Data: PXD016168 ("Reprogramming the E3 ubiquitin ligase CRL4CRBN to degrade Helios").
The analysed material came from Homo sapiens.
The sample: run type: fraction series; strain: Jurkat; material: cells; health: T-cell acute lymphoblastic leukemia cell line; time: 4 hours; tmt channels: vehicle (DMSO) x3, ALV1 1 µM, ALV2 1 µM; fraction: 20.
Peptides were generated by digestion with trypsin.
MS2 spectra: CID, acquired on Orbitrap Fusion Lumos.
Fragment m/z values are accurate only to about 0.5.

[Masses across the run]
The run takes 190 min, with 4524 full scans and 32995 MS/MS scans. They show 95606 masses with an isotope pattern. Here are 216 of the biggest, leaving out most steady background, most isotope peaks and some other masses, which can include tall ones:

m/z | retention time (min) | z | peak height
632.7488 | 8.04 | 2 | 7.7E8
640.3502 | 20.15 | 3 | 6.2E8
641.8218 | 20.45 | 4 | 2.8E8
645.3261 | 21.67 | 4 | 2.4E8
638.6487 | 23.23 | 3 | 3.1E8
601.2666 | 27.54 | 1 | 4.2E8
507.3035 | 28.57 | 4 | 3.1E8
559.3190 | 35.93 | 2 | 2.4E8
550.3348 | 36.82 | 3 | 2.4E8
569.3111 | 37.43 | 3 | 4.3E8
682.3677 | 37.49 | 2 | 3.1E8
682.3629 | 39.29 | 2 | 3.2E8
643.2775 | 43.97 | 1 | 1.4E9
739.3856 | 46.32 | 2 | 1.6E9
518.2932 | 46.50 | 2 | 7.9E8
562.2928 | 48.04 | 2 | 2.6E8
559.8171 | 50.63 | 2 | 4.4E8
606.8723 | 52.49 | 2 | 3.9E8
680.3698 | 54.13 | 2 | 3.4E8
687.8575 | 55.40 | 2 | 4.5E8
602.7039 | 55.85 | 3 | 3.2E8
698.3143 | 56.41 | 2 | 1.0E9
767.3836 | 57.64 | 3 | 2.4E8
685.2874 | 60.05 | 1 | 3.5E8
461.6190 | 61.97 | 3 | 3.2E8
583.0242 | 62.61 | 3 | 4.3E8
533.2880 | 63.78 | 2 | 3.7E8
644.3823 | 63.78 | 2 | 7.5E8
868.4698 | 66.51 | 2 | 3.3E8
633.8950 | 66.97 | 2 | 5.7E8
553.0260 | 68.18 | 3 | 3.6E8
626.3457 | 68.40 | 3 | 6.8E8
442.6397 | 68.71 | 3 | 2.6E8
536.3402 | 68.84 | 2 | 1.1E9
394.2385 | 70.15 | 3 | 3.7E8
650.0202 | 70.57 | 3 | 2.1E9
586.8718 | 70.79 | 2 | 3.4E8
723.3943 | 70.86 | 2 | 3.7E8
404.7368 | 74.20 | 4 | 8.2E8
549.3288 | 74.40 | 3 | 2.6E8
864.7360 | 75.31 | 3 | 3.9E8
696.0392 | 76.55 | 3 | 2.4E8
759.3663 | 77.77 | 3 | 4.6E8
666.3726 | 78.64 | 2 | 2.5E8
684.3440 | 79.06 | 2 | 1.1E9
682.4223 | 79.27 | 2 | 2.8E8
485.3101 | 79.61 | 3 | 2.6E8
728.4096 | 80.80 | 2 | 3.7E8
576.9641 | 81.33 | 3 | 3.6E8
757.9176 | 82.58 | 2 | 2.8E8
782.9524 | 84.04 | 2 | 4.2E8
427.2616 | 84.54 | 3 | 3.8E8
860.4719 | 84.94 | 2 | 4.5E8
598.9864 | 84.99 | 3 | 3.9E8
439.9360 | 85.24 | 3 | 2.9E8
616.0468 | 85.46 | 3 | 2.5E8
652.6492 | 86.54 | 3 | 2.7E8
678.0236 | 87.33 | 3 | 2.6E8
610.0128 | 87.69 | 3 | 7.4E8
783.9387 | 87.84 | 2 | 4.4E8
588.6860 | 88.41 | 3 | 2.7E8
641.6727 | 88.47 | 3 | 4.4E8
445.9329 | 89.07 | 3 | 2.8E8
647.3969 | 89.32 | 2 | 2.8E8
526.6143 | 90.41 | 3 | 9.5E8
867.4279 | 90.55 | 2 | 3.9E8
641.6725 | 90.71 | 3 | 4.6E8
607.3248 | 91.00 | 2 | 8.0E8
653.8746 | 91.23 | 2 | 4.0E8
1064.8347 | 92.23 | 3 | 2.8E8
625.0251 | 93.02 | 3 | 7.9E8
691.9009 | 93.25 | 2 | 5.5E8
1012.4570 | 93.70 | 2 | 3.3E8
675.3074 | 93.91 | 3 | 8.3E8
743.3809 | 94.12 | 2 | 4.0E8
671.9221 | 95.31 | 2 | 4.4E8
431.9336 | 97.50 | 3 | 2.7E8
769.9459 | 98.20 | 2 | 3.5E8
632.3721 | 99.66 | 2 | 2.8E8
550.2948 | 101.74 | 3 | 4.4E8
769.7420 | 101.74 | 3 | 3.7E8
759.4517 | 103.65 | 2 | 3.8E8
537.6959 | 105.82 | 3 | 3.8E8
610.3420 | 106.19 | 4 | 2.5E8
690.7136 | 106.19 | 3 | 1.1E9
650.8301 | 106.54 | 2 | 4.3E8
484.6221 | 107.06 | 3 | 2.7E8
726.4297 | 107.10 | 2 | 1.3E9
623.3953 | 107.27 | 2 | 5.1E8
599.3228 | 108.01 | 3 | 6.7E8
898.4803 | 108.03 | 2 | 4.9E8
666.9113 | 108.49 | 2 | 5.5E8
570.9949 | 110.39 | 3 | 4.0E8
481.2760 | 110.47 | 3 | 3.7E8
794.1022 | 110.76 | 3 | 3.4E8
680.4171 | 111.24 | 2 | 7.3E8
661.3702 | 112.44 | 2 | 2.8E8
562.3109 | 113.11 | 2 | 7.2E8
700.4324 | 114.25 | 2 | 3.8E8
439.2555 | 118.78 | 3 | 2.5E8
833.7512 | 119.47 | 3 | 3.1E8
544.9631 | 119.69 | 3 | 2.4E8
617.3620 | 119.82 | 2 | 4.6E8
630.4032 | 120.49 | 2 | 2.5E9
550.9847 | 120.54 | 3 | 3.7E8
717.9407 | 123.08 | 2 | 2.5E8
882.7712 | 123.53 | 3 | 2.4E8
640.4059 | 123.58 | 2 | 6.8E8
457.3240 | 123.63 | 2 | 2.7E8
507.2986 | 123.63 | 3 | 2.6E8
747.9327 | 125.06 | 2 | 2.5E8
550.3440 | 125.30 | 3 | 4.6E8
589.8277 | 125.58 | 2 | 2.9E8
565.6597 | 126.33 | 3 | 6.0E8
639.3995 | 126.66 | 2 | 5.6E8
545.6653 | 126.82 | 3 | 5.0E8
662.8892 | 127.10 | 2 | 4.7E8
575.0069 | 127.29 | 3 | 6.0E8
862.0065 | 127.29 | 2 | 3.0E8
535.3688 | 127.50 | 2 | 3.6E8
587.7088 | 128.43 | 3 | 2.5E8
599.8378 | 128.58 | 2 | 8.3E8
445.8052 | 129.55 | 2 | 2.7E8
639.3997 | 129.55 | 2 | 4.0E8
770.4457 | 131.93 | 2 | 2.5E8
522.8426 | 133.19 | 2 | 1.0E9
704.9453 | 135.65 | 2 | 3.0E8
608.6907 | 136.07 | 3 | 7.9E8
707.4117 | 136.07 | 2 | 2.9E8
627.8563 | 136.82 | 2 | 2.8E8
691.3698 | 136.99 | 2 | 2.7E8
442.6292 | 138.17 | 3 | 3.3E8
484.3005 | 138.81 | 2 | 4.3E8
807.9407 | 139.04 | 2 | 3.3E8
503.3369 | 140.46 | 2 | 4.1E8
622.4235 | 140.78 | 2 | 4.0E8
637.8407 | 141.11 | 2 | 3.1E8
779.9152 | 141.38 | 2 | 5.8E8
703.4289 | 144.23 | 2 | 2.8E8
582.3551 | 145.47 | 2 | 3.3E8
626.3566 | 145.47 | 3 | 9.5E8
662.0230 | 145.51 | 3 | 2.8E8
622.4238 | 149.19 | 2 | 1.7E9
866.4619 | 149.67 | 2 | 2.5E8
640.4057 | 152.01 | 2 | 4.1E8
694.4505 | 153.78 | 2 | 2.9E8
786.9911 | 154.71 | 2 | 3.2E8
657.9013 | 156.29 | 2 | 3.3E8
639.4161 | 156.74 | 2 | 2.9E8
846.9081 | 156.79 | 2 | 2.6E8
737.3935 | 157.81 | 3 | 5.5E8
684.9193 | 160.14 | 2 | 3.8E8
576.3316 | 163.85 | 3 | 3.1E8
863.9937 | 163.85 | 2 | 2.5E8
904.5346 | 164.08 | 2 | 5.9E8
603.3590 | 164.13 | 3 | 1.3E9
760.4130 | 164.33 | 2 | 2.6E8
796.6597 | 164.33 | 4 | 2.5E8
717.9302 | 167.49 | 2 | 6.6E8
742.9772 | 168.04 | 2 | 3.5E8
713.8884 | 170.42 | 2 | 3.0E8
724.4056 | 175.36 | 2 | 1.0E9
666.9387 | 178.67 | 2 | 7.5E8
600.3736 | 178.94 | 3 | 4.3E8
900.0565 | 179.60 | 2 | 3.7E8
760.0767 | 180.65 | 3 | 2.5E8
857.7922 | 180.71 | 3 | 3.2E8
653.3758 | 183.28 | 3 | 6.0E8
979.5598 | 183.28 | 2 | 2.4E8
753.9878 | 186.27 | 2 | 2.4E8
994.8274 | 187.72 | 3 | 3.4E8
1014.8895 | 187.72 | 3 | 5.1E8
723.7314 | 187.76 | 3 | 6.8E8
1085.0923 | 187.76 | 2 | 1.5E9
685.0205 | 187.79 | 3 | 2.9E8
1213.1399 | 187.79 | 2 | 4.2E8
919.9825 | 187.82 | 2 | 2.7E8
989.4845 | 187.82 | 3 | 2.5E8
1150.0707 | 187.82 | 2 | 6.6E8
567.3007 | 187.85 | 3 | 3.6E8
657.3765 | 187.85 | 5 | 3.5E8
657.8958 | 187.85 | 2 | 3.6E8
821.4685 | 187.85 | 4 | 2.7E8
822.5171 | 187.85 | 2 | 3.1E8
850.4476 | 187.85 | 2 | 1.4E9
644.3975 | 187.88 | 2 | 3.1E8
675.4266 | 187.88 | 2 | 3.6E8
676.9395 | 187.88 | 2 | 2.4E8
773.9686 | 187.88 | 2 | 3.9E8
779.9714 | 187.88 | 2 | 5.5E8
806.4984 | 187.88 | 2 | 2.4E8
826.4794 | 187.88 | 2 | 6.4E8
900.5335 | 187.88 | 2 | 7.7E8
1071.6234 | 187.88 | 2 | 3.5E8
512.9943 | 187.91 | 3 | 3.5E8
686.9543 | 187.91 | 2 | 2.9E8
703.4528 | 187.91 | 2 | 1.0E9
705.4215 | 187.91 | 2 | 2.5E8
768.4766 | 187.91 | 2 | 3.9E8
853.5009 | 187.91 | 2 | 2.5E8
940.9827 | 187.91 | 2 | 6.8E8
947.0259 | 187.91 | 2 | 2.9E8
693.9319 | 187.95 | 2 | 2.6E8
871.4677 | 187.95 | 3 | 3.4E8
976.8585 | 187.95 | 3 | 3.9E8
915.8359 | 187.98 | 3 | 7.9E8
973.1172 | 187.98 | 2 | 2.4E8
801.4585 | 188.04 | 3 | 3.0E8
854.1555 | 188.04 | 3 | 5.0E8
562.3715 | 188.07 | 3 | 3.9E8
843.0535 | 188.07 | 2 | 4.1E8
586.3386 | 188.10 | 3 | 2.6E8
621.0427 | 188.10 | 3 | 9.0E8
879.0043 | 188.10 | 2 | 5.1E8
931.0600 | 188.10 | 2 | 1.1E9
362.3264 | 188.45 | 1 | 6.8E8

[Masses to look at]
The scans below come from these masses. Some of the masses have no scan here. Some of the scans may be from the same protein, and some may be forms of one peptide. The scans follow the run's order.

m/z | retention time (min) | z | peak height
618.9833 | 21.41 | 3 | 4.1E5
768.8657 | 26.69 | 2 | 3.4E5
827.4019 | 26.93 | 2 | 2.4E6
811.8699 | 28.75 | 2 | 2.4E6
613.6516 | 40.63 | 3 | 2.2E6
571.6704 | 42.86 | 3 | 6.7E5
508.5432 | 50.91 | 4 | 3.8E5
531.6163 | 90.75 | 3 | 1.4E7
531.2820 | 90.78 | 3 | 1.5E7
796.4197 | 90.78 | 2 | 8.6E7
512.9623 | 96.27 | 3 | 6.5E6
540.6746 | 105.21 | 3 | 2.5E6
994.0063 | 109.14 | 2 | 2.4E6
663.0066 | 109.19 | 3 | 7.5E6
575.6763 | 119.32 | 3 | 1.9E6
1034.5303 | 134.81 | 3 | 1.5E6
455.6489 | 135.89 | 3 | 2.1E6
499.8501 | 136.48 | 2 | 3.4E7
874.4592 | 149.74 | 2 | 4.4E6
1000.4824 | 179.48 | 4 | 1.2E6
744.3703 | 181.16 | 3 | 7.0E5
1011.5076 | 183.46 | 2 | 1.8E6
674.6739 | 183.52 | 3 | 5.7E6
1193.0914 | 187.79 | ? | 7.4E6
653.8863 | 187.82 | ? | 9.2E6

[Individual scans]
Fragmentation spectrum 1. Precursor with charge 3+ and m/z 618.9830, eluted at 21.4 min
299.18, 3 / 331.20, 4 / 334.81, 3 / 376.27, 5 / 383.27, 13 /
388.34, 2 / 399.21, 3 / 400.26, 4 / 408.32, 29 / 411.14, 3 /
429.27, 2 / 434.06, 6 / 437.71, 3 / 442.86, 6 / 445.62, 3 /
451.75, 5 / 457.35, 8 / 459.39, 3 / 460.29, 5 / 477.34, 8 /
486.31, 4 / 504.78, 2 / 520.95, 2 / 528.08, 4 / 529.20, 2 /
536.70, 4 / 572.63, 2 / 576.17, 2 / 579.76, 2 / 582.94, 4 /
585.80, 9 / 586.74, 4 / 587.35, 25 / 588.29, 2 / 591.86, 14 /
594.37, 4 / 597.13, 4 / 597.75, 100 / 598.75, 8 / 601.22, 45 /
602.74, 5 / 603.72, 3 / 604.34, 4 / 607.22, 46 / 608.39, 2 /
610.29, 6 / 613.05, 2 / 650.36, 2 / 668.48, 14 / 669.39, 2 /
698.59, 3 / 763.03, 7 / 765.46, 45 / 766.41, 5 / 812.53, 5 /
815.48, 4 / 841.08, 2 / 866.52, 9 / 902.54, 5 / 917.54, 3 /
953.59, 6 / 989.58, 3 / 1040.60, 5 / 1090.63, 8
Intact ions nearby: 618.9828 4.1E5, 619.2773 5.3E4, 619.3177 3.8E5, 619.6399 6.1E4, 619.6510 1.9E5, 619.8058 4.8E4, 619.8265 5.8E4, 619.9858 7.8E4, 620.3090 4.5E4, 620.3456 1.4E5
Annotation:
y3 331.20
y4 460.29
y7 765.46
y7++ 383.27
y8 866.52
y9 953.59
y9++ 477.34
y10 1040.60
y10++ 520.95
b2 400.26
b3 457.35
b6 815.48
b6++ 408.32
b7 902.54
b8 989.58
b9 1090.63
b12++ 698.59
b13++ 763.03
b14++ 812.53
b15++ 841.08
b5 or y6 668.48
y7 13C 766.41
Ranking:
#1 (tmt)-GLGPNM(ox)SSTPAHEVGR: 0.99
Source protein: Peregrin (BRPF1, P55201)

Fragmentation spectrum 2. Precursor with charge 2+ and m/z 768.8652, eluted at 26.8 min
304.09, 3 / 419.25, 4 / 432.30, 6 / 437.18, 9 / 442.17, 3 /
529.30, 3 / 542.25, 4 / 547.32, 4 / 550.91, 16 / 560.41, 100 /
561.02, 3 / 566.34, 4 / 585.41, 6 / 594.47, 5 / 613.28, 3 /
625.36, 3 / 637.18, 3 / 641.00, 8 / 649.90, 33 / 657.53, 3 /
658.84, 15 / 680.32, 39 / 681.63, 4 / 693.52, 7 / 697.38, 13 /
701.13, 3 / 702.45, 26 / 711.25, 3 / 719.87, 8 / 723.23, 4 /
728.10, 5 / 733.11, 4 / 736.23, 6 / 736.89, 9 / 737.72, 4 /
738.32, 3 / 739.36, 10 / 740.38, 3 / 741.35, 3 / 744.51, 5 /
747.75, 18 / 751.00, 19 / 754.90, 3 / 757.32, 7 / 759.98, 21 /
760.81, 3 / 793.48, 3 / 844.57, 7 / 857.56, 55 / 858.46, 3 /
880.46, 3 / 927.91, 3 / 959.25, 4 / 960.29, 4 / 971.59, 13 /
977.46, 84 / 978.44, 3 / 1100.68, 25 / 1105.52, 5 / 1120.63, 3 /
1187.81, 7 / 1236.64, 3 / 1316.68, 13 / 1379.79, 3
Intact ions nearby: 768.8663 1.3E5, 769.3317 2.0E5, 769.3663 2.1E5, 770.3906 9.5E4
Annotation:
y4 437.18
y5 566.34
y6 680.32
y7 793.48
y8 880.46
y9 977.46
y10 1105.52
b2 432.30
b3 560.41
b4 657.53
b5 744.51
b6 857.56
b7 971.59
b8 1100.68
b9 1187.81
b10 1316.68
y4-H2O 419.25
p-H2O++ 759.98
b6 13C 858.46
y9 13C 978.44
Ranking:
#1 (tmt)-TTQPSINESESD: 0.99
Source protein: Nucleolar protein 8 (NOL8, Q76FK4)

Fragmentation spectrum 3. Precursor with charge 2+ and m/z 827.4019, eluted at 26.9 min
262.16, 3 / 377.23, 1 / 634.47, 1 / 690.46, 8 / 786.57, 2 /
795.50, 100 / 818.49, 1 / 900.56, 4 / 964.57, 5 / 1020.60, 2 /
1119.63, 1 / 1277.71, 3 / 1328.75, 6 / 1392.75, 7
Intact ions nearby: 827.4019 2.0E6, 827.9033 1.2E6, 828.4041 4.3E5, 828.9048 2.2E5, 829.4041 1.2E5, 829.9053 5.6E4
Annotation:
y2 262.16
y6 690.46
y9 1020.60
y10 1119.63
b4 634.47
b7 964.57
b11 1392.75
Ranking:
#1 (tmt)-M(ox)SAVSQDAIEDSR: 0.99
Source protein: Ubiquitin carboxyl-terminal hydrolase 36 (USP36, Q9P275)

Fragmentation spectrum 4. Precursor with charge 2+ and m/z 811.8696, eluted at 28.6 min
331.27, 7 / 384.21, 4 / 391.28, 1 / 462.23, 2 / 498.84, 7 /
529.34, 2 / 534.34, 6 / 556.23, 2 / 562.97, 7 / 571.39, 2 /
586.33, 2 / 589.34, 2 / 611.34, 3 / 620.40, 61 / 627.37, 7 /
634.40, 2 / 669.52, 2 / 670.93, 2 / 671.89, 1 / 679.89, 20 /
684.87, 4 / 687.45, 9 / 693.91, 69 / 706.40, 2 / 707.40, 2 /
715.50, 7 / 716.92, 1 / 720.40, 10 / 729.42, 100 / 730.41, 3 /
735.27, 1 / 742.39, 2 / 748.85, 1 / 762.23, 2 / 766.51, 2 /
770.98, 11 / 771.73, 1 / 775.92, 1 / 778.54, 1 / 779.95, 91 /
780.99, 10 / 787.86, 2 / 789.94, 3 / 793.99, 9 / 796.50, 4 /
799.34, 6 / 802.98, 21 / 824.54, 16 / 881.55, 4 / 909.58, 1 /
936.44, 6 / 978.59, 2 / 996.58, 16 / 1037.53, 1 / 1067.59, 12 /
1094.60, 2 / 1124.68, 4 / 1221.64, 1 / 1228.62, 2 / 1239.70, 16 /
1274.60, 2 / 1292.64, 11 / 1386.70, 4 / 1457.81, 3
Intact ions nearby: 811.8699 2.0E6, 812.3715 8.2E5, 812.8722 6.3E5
Annotation:
y3 384.21
y6 627.37
y8 799.34
y9 936.44
y11 1094.60
y13 1292.64
b1 331.27
b4 586.33
b5 687.45
b6 824.54
b7 881.55
b8 996.58
b8++ 498.84
b9 1067.59
b9++ 534.34
b10 1124.68
b10++ 562.97
b11 1239.70
b11++ 620.40
b12 1386.70
b12++ 693.91
b13 1457.81
b13++ 729.42
y13-H2O 1274.60
b8-H2O 978.59
b11-H2O 1221.64
b13-H2O++ 720.40
a6 796.50
p-H2O++ 802.98
Ranking:
#1 (tmt)-TPTGTHGDAGDFAM(ox): 0.99
Source protein: DNA ligase 4 (LIG4, P49917)

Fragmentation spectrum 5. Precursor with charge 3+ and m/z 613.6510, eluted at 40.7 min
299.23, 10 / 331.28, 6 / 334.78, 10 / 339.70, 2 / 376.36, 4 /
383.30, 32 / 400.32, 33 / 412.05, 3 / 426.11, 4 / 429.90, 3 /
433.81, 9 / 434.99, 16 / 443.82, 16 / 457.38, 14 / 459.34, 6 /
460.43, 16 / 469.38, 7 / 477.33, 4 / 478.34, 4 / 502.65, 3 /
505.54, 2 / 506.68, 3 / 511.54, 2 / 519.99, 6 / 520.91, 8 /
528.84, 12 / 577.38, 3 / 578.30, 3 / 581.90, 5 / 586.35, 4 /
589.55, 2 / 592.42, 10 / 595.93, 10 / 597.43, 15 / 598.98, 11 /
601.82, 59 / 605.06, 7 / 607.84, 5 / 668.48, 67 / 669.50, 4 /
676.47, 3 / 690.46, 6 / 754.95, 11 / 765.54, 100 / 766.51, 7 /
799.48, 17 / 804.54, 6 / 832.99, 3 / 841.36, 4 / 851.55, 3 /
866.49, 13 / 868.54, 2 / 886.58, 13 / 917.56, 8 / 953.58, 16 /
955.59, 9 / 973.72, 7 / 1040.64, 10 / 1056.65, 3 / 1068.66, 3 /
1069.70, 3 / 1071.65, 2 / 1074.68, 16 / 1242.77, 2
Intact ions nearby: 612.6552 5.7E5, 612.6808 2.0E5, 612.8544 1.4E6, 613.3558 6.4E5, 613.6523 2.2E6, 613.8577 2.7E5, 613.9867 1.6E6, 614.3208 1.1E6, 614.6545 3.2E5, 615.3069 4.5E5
Compared with scan 1, the neutral mass is about 16.00 Da lighter. The peaks in common include that scan's y4, y7, y7++, y8, y9, y9++, y10 and y10++. Moved by the same mass, divided by the ion's charge: scan 1's b6 to 799.48, b7 to 886.58, b8 to 973.72, b9 to 1074.68, b12++ to 690.46.
Annotation:
y3 331.28
y4 460.43
y5 597.43
y5++ 299.23
y7 765.54
y7++ 383.30
y8 866.49
y8++ 433.81
y9 953.58
y9++ 477.33
y10 1040.64
y10++ 520.91
b2 400.32
b3 457.38
b6 799.48
b7 886.58
b7++ 443.82
b8 973.72
b9 1074.68
b11 1242.77
b12++ 690.46
b13++ 754.95
b14++ 804.54
b15++ 832.99
b7-H2O 868.54
b8-H2O 955.59
b8-H2O++ 478.34
b9-H2O 1056.65
b9-H2O++ 528.84
y6++ or b5++ 334.78
y6 or b5 668.48
y7 13C 766.51
Ranking:
#1 (tmt)-GLGPNMSSTPAHEVGR: 0.99
Source protein: Peregrin (BRPF1, P55201)

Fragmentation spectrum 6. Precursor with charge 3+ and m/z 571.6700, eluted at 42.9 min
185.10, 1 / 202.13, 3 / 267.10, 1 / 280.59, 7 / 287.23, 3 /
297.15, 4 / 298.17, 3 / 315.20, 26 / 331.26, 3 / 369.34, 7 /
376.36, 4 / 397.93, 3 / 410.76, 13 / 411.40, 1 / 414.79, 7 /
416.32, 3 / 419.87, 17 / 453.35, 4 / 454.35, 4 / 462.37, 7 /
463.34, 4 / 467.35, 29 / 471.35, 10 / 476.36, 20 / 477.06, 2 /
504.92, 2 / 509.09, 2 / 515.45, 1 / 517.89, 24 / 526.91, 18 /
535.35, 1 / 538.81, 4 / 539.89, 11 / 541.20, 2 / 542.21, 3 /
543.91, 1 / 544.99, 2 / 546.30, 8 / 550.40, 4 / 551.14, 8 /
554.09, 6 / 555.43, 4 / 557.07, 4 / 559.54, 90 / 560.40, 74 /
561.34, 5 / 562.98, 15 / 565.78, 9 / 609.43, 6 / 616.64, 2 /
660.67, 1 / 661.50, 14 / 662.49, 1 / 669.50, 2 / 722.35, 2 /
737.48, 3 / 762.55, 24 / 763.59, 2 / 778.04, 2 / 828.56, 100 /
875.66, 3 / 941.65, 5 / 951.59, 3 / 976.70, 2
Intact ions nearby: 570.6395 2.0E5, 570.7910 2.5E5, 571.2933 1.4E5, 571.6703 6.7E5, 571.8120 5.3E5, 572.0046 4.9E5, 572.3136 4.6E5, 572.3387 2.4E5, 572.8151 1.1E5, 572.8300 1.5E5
Annotation:
y1 376.36
y4 661.50
y4++ 331.26
y5 762.55
y6 875.66
y7 976.70
b3 609.43
b4 737.48
b4++ 369.34
b5++ 419.87
b6 951.59
b6++ 476.36
b7++ 526.91
b10++ 669.50
b2-H2O 454.35
b5-H2O++ 410.76
b6-H2O++ 467.35
b7-H2O++ 517.89
a1 315.20
p-H2O+++ 565.78
y4 13C 662.49
y5 13C 763.59
Ranking:
#1 (tmt)-IEHQTITTPSK(tmt): 0.99
Source protein: Replication factor C subunit 3 (RFC3, P40938)

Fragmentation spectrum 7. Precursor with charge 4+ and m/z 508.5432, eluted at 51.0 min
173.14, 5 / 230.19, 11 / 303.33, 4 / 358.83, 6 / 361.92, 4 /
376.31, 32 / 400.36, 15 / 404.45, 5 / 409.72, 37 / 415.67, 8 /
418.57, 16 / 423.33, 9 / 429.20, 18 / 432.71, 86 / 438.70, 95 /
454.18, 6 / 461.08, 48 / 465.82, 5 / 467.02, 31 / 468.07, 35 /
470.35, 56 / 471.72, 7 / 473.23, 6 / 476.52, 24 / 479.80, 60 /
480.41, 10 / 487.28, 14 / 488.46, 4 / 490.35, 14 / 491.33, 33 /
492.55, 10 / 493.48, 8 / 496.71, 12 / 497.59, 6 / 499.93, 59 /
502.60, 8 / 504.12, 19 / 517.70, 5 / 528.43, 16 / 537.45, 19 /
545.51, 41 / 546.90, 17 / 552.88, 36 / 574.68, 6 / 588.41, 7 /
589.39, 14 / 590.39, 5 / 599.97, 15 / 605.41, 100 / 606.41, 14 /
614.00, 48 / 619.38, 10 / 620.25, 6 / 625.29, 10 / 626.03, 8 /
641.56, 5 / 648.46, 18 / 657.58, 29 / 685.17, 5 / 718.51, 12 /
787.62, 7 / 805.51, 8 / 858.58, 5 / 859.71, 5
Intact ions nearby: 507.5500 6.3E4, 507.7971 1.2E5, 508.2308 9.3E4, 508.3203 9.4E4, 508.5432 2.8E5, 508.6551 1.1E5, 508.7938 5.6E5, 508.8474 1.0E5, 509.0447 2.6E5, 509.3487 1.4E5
Annotation:
y1 376.31
y2 491.33
y3 605.41
y3++ 303.33
y4 718.51
y5 805.51
y6++ 471.72
y7++ 537.45
b4++ 479.80
b5++ 545.51
b6++ 614.00
b6+++ 409.72
b7++ 657.58
b7+++ 438.70
b10+++ 552.88
y2-H2O 473.23
y3-NH3 588.41
y7-H2O++ 528.43
b7-H2O++ 648.46
b8+++ or y10-H2O+++ 476.52
p-H2O++++ 504.12
y3 13C 606.41
Ranking:
#1 (tmt)-K(tmt)EIEMHSINDK(tmt): 0.99
Source protein: 3-ketodihydrosphingosine reductase (KDSR, Q06136)

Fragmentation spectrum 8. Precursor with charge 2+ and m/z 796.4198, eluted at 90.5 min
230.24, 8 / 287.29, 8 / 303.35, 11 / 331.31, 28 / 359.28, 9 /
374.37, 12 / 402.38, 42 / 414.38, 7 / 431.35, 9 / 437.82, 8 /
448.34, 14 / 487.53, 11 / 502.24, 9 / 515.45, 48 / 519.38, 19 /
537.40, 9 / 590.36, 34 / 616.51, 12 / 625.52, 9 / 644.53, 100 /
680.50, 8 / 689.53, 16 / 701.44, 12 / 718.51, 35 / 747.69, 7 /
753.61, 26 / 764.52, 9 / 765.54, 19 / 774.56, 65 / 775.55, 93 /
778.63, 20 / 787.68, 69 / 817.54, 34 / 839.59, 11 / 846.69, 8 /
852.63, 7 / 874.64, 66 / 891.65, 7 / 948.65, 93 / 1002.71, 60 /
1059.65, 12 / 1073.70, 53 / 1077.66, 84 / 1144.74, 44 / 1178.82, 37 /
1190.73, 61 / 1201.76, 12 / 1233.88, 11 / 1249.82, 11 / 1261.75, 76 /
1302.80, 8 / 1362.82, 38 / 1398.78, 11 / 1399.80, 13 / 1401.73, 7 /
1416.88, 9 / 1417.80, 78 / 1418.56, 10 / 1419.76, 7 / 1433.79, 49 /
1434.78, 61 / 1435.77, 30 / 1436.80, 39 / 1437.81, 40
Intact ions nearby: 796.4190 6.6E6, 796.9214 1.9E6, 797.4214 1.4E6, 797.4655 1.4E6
Annotation:
y4 448.34
y5 519.38
y6 590.36
y7 718.51
y8 817.54
y9 948.65
y10 1077.66
y11 1190.73
y12 1261.75
b1 331.31
b2 402.38
b3 515.45
b4 644.53
b5 775.55
b6 874.64
b7 1002.71
b8 1073.70
b9 1144.74
b10 1201.76
b11 1302.80
b12 1417.80
y4-NH3 431.35
y7-NH3 701.44
y10-H2O 1059.65
b12-H2O 1399.80
a1 303.35
a2 374.37
a3 487.53
a4 616.51
a5 747.69
a6 846.69
p-H2O++ 787.68
Ranking:
#1 (tmt)-TALEMVQAAGTDR: 0.99
Source protein: DNA-directed RNA polymerases I and III subunit RPAC2 (POLR1D, P0DPB6)

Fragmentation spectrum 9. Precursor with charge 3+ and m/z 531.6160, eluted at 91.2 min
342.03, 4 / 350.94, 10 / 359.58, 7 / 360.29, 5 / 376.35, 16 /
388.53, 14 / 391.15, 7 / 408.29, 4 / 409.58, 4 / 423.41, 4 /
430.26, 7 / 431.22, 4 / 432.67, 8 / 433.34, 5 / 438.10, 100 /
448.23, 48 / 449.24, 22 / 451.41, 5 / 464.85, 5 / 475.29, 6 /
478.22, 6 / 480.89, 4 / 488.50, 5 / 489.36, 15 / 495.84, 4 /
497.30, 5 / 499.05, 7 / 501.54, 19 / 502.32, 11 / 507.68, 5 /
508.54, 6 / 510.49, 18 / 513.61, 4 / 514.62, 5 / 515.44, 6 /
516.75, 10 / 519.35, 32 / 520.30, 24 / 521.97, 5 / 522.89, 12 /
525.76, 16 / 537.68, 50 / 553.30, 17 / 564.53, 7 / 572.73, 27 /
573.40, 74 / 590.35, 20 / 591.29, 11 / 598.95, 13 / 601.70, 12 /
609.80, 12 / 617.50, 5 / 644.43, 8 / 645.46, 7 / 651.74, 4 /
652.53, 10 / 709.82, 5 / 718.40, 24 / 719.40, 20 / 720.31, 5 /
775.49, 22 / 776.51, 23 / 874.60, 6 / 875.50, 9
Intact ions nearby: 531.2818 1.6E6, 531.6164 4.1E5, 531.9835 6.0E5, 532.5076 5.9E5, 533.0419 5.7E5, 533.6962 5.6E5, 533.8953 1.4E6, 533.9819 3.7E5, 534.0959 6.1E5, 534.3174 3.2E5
Annotation:
y3 391.15
y4 448.23
y5 519.35
y6 590.35
y7 718.40
b3 515.44
b4 644.43
b5 775.49
b6 874.60
b6++ 438.10
b8++ 537.68
b10++ 601.70
y4-H2O 430.26
Ranking:
#1 (tmt)-TALEMVQAAGTDR with an M+1 precursor: 0.99
Source protein: DNA-directed RNA polymerases I and III subunit RPAC2 (POLR1D, P0DPB6)

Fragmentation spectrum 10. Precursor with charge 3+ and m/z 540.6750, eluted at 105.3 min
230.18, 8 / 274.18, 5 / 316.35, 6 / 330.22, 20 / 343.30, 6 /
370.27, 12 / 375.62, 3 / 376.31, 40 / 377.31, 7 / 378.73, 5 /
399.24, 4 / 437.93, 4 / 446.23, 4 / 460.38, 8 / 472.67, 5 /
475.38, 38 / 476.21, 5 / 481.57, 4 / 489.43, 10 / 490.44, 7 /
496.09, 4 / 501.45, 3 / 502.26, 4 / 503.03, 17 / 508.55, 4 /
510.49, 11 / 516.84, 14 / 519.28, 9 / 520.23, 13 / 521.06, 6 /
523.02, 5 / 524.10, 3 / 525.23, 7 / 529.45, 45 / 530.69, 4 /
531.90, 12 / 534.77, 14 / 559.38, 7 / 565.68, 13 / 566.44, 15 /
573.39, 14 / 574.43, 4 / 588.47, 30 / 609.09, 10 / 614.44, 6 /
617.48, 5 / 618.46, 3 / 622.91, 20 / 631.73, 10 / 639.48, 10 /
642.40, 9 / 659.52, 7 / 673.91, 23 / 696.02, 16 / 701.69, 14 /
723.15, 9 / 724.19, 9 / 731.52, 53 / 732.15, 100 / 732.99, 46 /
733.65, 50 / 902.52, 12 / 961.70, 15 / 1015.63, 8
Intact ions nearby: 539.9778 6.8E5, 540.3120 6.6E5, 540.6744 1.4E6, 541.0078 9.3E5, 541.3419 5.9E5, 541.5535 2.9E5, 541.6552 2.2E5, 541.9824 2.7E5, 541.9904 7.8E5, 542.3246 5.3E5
Annotation:
y1 376.31
y2 475.38
y3 588.47
y4 701.69
y6 961.70
y6++ 481.57
y7++ 559.38
y8++ 639.48
b1 343.30
b3 659.52
b3++ 330.22
b4++ 378.73
b5++ 460.38
b6++ 516.84
b7++ 573.39
b8++ 622.91
b3-NH3 642.40
b5-NH3 902.52
b6-NH3 1015.63
p-H2O+++ 534.77
y1 13C 377.31
y2 13C 476.21
Ranking:
#1 (tmt)-LC(cam)RPYIIVK(tmt): 0.99
Source protein: DNA-directed RNA polymerase III subunit RPC2 (POLR3B, Q9NW08)

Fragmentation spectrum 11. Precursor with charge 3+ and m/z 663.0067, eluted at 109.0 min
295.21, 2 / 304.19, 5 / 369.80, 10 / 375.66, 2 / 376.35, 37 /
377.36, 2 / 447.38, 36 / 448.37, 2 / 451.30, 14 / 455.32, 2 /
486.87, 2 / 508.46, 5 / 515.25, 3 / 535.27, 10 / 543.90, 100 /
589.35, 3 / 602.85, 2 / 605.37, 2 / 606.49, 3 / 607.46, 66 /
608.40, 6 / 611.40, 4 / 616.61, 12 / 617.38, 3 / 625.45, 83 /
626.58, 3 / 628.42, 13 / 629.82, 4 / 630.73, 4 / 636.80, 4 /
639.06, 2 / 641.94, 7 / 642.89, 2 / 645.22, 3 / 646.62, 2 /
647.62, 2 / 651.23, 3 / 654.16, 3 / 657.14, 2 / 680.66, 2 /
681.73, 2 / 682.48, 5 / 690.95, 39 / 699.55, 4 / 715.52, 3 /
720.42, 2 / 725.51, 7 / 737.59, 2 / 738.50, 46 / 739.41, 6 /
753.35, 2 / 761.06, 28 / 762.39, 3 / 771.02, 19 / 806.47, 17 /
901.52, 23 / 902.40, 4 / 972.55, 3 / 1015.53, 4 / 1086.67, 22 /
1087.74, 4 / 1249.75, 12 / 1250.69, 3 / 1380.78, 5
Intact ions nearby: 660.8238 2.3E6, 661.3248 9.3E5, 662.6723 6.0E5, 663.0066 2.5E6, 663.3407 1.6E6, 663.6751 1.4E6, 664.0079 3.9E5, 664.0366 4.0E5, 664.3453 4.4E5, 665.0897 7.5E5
Annotation:
y1 376.35
y2 447.38
y3 607.46
y4 738.50
y4++ 369.80
y5 901.52
y6 972.55
y6++ 486.87
b4 628.42
b5 715.52
b8 1015.53
b8++ 508.46
b10 1249.75
b10++ 625.45
b11 1380.78
b11++ 690.95
b12++ 771.02
b13++ 806.47
y3-H2O 589.35
b10-H2O++ 616.61
b7++ or y5++ 451.30
y7++ or b9++ 543.90
y7 or b9 1086.67
y1 13C 377.36
y2 13C 448.37
y4 13C 739.41
y5 13C 902.40
b10 13C 1250.69
Ranking:
#1 (tmt)-ADVLSGENAYMC(cam)AK(tmt): 0.99
Source protein: Ubiquitin carboxyl-terminal hydrolase 36 (USP36, Q9P275)

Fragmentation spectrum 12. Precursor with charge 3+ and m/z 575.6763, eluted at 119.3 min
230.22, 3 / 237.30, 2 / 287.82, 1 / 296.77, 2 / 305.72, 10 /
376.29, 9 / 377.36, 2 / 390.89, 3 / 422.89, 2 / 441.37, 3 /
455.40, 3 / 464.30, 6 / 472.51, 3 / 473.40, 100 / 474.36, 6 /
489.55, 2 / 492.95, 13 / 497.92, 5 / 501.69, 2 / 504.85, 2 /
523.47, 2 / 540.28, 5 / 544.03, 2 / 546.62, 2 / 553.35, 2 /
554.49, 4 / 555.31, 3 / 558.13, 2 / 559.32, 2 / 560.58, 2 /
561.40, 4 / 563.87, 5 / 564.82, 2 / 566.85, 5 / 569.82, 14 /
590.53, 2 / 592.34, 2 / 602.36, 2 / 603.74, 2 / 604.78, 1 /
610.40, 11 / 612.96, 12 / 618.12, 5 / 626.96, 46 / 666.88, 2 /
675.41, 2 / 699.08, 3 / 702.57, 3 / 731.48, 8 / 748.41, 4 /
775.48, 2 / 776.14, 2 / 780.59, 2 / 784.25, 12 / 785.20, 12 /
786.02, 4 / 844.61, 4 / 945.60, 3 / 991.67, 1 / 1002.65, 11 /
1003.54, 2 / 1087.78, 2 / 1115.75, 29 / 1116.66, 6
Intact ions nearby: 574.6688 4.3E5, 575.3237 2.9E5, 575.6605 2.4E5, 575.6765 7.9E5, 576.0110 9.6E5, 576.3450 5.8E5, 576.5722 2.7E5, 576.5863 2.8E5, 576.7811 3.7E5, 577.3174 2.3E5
Annotation:
y1 376.29
y2 473.40
y2++ 237.30
y3 610.40
y3++ 305.72
y5 780.59
y5++ 390.89
y6++ 441.37
y7++ 497.92
y10++ 699.08
b3 602.36
b4 731.48
b5 844.61
b5++ 422.89
b6 945.60
b7 1002.65
b8 1115.75
b9++ 626.96
y2-H2O 455.40
b6-H2O++ 464.30
b7-H2O++ 492.95
p-H2O+++ 569.82
y1 13C 377.36
y2 13C 474.36
b7 13C 1003.54
b8 13C 1116.66
Ranking:
#1 (tmt)-VC(cam)IELTGLHPK(tmt): 0.99
Source protein: BCL-6 corepressor (BCOR, Q6W2J9)

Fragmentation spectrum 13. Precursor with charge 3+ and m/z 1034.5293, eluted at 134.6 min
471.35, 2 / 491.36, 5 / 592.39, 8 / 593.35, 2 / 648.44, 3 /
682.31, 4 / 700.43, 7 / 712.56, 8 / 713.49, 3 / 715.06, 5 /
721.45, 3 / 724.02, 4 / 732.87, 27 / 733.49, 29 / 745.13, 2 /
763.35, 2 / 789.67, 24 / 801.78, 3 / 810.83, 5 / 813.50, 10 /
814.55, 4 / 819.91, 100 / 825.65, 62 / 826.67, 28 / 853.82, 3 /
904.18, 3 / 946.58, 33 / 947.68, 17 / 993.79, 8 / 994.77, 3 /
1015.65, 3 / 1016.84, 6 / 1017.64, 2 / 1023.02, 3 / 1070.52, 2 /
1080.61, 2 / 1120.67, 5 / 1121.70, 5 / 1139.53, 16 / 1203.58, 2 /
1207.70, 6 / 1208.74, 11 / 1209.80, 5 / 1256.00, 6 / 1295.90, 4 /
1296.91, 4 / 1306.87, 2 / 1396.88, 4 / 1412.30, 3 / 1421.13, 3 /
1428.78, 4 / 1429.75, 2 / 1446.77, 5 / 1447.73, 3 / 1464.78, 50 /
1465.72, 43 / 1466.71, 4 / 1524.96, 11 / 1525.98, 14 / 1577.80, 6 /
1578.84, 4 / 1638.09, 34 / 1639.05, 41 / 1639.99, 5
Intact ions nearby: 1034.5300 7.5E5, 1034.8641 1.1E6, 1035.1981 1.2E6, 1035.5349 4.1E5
Annotation:
y4 491.36
y5 592.39
y6 721.45
y8 946.58
y10 1120.67
y11 1207.70
y13 1464.78
y13++ 732.87
y14 1577.80
y14++ 789.67
y16++ 904.18
b2 471.35
b4 712.56
b5 825.65
b7 993.79
b9 1208.74
b10 1295.90
b11 1396.88
b12 1524.96
b13 1638.09
b13++ 819.91
y9-H2O 1015.65
y13-H2O 1446.77
y5 13C 593.35
b4 13C 713.49
b5 13C 826.67
b7 13C 994.77
b9 13C 1209.80
y13 13C 1465.72
y14 13C 1578.84
b13 13C 1639.05
Ranking:
#1 (tmt)-LQQLLPASQSTQLPC(cam)SSSPQETTQSR: 0.99
Source protein: BCL-6 corepressor (BCOR, Q6W2J9)

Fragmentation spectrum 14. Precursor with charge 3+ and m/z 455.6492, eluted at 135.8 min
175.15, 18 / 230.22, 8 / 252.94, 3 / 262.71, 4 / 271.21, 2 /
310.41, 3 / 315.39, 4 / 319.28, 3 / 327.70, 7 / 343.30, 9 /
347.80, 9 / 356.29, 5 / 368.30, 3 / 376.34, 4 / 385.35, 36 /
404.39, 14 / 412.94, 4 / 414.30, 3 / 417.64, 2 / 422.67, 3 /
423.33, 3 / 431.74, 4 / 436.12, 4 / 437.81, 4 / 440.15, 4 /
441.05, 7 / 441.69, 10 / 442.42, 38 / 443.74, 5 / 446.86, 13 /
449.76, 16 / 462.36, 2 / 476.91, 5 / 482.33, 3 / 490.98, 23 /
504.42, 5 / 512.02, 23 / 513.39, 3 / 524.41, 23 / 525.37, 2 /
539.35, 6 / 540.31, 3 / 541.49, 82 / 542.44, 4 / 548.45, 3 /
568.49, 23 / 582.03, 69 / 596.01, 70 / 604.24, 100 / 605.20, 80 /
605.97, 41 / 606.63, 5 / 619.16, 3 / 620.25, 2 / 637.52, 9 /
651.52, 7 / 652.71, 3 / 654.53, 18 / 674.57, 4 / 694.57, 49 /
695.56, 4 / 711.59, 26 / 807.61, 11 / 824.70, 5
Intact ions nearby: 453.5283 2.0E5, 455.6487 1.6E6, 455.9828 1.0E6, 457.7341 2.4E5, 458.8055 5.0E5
Annotation:
y1 175.15
y3 385.35
y8++ 462.36
y9++ 512.02
b1 343.30
b2 442.42
b7++ 490.98
b9++ 596.01
y3-NH3 368.30
y7-NH3 807.61
a1 315.39
y4-NH3 or b3-NH3 524.41
y4 or b3 541.49
y5-NH3 or b4-NH3 637.52
y5 or b4 654.53
y6 or b5 711.59
p-H2O+++ 449.76
Ranking:
#1 (tmt)-LVVLGIRPIR: 0.99
Source protein: Regulator of nonsense transcripts 1 (UPF1, Q92900)

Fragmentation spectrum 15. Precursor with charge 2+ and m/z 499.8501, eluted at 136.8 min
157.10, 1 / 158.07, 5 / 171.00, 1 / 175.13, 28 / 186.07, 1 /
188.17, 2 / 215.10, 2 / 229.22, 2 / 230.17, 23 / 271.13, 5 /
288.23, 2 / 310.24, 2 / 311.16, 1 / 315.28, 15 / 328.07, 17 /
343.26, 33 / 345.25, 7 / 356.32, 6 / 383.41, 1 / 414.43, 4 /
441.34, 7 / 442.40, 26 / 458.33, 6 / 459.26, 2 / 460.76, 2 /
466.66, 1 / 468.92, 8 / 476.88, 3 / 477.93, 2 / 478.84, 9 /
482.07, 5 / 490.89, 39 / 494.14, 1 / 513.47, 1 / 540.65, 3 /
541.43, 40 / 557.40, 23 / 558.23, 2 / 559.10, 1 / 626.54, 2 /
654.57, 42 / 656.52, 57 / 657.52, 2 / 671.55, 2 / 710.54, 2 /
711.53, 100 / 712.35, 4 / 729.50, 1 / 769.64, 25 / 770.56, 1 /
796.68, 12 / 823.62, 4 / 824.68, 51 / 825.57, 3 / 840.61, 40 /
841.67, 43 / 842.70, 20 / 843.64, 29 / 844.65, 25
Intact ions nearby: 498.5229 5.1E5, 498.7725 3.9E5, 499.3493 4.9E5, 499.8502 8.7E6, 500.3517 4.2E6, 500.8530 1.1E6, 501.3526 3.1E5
Against scan 14, the neutral mass is about 366.24 Da lighter. Shared peaks include that scan's b1, b2 and y1.
Annotation:
y1 175.13
y2 288.23
y3 345.25
y4 458.33
y5 557.40
y6 656.52
b1 343.26
b2 442.40
b3 541.43
b4 654.57
b5 711.53
b6 824.68
y1-NH3 158.07
y2-NH3 271.13
y4-NH3 441.34
a1 315.28
a2 414.43
a6 796.68
p-H2O++ 490.89
y4 13C 459.26
y5 13C 558.23
y6 13C 657.52
b5 13C 712.35
b6 13C 825.57
Ranking:
#1 (tmt)-LVVLGIR: 0.99
Source protein: Regulator of nonsense transcripts 1 (UPF1, Q92900)

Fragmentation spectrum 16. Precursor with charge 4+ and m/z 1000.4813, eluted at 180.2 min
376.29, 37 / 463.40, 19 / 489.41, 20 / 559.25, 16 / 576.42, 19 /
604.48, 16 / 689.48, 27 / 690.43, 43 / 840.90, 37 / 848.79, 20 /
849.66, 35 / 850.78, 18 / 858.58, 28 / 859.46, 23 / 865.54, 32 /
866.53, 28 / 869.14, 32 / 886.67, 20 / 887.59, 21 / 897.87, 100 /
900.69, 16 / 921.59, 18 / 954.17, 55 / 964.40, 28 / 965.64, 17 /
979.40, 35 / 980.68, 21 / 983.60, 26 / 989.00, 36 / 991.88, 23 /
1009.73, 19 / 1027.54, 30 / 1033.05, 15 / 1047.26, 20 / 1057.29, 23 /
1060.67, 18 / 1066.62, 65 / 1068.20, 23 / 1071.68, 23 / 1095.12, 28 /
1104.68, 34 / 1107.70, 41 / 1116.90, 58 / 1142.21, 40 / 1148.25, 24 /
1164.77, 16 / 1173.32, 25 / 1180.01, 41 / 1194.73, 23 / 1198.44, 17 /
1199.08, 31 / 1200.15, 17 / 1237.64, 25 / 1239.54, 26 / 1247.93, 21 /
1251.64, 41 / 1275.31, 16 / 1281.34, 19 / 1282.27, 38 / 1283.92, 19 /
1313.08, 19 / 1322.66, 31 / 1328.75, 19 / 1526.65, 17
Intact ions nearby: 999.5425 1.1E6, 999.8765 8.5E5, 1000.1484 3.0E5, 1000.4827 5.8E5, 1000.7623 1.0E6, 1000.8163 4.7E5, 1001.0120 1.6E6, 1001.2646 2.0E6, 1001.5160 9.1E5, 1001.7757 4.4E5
Annotation:
y1 376.29
y6 921.59
y8 1107.70
b18++ 1180.01
b6-H2O 865.54
Ranking:
#1 (tmt)-QPPMSLAEAEQLM(ox)EEWNEDLDGMEGFVLEGK(tmt) with an M+2 precursor: 0.50
#2 (tmt)-QPPM(ox)SLAEAEQLMEEWNEDLDGMEGFVLEGK(tmt) with an M+2 precursor: 0.05
#3 none of these: 0.45
The site of the modification is ambiguous.
Source protein: Protein flightless-1 homolog (FLII, Q13045), if the peptide is right

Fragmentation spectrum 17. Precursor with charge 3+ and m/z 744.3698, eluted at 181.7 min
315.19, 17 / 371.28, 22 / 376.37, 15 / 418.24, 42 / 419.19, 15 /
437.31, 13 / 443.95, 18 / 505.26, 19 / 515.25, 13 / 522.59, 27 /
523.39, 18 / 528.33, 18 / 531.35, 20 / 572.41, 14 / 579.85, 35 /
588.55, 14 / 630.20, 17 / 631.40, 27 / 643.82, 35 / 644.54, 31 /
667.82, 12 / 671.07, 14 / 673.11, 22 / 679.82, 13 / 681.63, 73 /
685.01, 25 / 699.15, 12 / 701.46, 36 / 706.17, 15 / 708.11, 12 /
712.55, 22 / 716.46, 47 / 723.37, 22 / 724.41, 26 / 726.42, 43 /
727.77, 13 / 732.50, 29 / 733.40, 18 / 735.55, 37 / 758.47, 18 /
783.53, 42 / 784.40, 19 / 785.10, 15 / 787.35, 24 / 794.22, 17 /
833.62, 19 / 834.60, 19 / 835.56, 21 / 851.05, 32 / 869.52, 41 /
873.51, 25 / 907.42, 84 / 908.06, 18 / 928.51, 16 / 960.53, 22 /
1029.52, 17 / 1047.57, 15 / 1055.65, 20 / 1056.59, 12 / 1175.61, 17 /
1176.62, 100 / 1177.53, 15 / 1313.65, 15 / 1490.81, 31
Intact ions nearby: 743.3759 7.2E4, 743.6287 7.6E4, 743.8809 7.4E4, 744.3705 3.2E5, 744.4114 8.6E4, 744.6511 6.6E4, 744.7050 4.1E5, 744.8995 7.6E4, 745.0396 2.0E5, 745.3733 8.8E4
Annotation:
y3 418.24
y4 531.35
y5 644.54
y6++ 371.28
y7 869.52
y8 1055.65
y8++ 528.33
y11++ 679.82
b3 572.41
b4 758.47
b5 873.51
b6 960.53
b7 1047.57
b8 1176.62
b9++ 681.63
b10 1490.81
b12++ 851.05
b13++ 907.42
y11-H2O++ 671.07
b8-H2O++ 579.85
b9-H2O++ 673.11
y3 13C 419.19
y8 13C 1056.59
b8 13C 1177.53
Ranking:
#1 (tmt)-DINWDSSQ(deam)WQPLIQDR: 0.98
Source protein: Regulator of nonsense transcripts 1 (UPF1, Q92900)

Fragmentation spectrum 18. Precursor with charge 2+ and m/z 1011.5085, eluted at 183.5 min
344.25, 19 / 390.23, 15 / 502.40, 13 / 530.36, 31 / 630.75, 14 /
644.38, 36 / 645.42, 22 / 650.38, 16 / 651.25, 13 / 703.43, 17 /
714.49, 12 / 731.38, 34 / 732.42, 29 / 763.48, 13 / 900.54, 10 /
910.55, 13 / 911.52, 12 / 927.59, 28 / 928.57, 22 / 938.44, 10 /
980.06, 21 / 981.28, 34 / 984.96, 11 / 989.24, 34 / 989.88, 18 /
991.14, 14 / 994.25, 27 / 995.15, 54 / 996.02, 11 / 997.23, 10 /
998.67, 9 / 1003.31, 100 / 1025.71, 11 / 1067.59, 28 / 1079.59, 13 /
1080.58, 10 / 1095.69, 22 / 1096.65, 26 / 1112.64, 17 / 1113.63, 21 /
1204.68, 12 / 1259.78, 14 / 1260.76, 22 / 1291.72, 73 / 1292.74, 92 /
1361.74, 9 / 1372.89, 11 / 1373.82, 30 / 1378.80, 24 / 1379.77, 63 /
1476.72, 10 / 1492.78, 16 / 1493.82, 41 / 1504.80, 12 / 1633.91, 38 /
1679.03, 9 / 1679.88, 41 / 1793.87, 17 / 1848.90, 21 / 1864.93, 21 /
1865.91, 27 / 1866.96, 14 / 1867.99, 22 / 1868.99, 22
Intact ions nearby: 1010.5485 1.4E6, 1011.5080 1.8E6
Annotation:
y3 390.23
y5 650.38
y6 763.48
y9 1095.69
y11 1291.72
y12 1378.80
y13 1492.78
b1 344.25
b2 530.36
b3 644.38
b4 731.38
b6 927.59
b7 998.67
b8 1112.64
b9 1259.78
b10 1372.89
y12-NH3 1361.74
b4-NH3 714.49
a2 502.40
a4 703.43
y7 or b6-NH3 910.55
Ranking:
#1 (tmt)-NWNSPVANFIMESQR: 0.99
Source protein: Aspartate--tRNA ligase, mitochondrial (DARS2, Q6PI48)

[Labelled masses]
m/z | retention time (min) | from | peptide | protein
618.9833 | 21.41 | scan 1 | (tmt)-GLGPNM(ox)SSTPAHEVGR | BRPF1
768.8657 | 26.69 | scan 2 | (tmt)-TTQPSINESESD | NOL8
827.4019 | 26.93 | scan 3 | (tmt)-M(ox)SAVSQDAIEDSR | USP36
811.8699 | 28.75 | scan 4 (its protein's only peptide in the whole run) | (tmt)-TPTGTHGDAGDFAM(ox) | LIG4 (rests on one peptide)
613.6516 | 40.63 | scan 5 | (tmt)-GLGPNMSSTPAHEVGR | BRPF1
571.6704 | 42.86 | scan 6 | (tmt)-IEHQTITTPSK(tmt) | RFC3
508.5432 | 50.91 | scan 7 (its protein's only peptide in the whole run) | (tmt)-K(tmt)EIEMHSINDK(tmt) | KDSR (rests on one peptide)
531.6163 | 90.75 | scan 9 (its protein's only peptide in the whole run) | (tmt)-TALEMVQAAGTDR with an M+1 precursor | POLR1D (rests on one peptide)
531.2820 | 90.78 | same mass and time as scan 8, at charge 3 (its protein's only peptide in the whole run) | (tmt)-TALEMVQAAGTDR | POLR1D (rests on one peptide)
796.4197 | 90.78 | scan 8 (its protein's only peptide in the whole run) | (tmt)-TALEMVQAAGTDR | POLR1D (rests on one peptide)
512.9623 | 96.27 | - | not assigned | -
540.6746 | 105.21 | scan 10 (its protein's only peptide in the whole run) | (tmt)-LC(cam)RPYIIVK(tmt) | POLR3B (rests on one peptide)
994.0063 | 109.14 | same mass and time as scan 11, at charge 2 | (tmt)-ADVLSGENAYMC(cam)AK(tmt) | USP36
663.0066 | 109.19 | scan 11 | (tmt)-ADVLSGENAYMC(cam)AK(tmt) | USP36
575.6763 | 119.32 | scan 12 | (tmt)-VC(cam)IELTGLHPK(tmt) | BCOR
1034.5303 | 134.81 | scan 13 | (tmt)-LQQLLPASQSTQLPC(cam)SSSPQETTQSR | BCOR
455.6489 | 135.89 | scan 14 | (tmt)-LVVLGIRPIR | UPF1
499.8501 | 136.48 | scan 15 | (tmt)-LVVLGIR | UPF1
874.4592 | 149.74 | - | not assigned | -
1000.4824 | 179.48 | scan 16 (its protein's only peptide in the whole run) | (tmt)-QPPMSLAEAEQLM(ox)EEWNEDLDGMEGFVLEGK(tmt) with an M+2 precursor (uncertain) | FLII, if the peptide is right (rests on one peptide)
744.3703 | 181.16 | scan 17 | (tmt)-DINWDSSQ(deam)WQPLIQDR | UPF1
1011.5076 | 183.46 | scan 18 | (tmt)-NWNSPVANFIMESQR | DARS2
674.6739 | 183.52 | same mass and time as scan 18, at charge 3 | (tmt)-NWNSPVANFIMESQR | DARS2
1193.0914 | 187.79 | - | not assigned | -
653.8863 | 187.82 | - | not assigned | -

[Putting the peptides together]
- Scans 3 and 11: 2 peptides of Ubiquitin carboxyl-terminal hydrolase 36 (USP36, Q9P275). These scans cover residues 291-304 and 1049-1061 of its 1123 residues.
- Scans 12 and 13: 2 peptides of BCL-6 corepressor (BCOR, Q6W2J9). These scans cover residues 1196-1206 and 1422-1447 of its 1755 residues.
- Scans 14, 15 and 17: 3 peptides of Regulator of nonsense transcripts 1 (UPF1, Q92900). These scans cover residues 221-236 and 699-708 of its 1129 residues.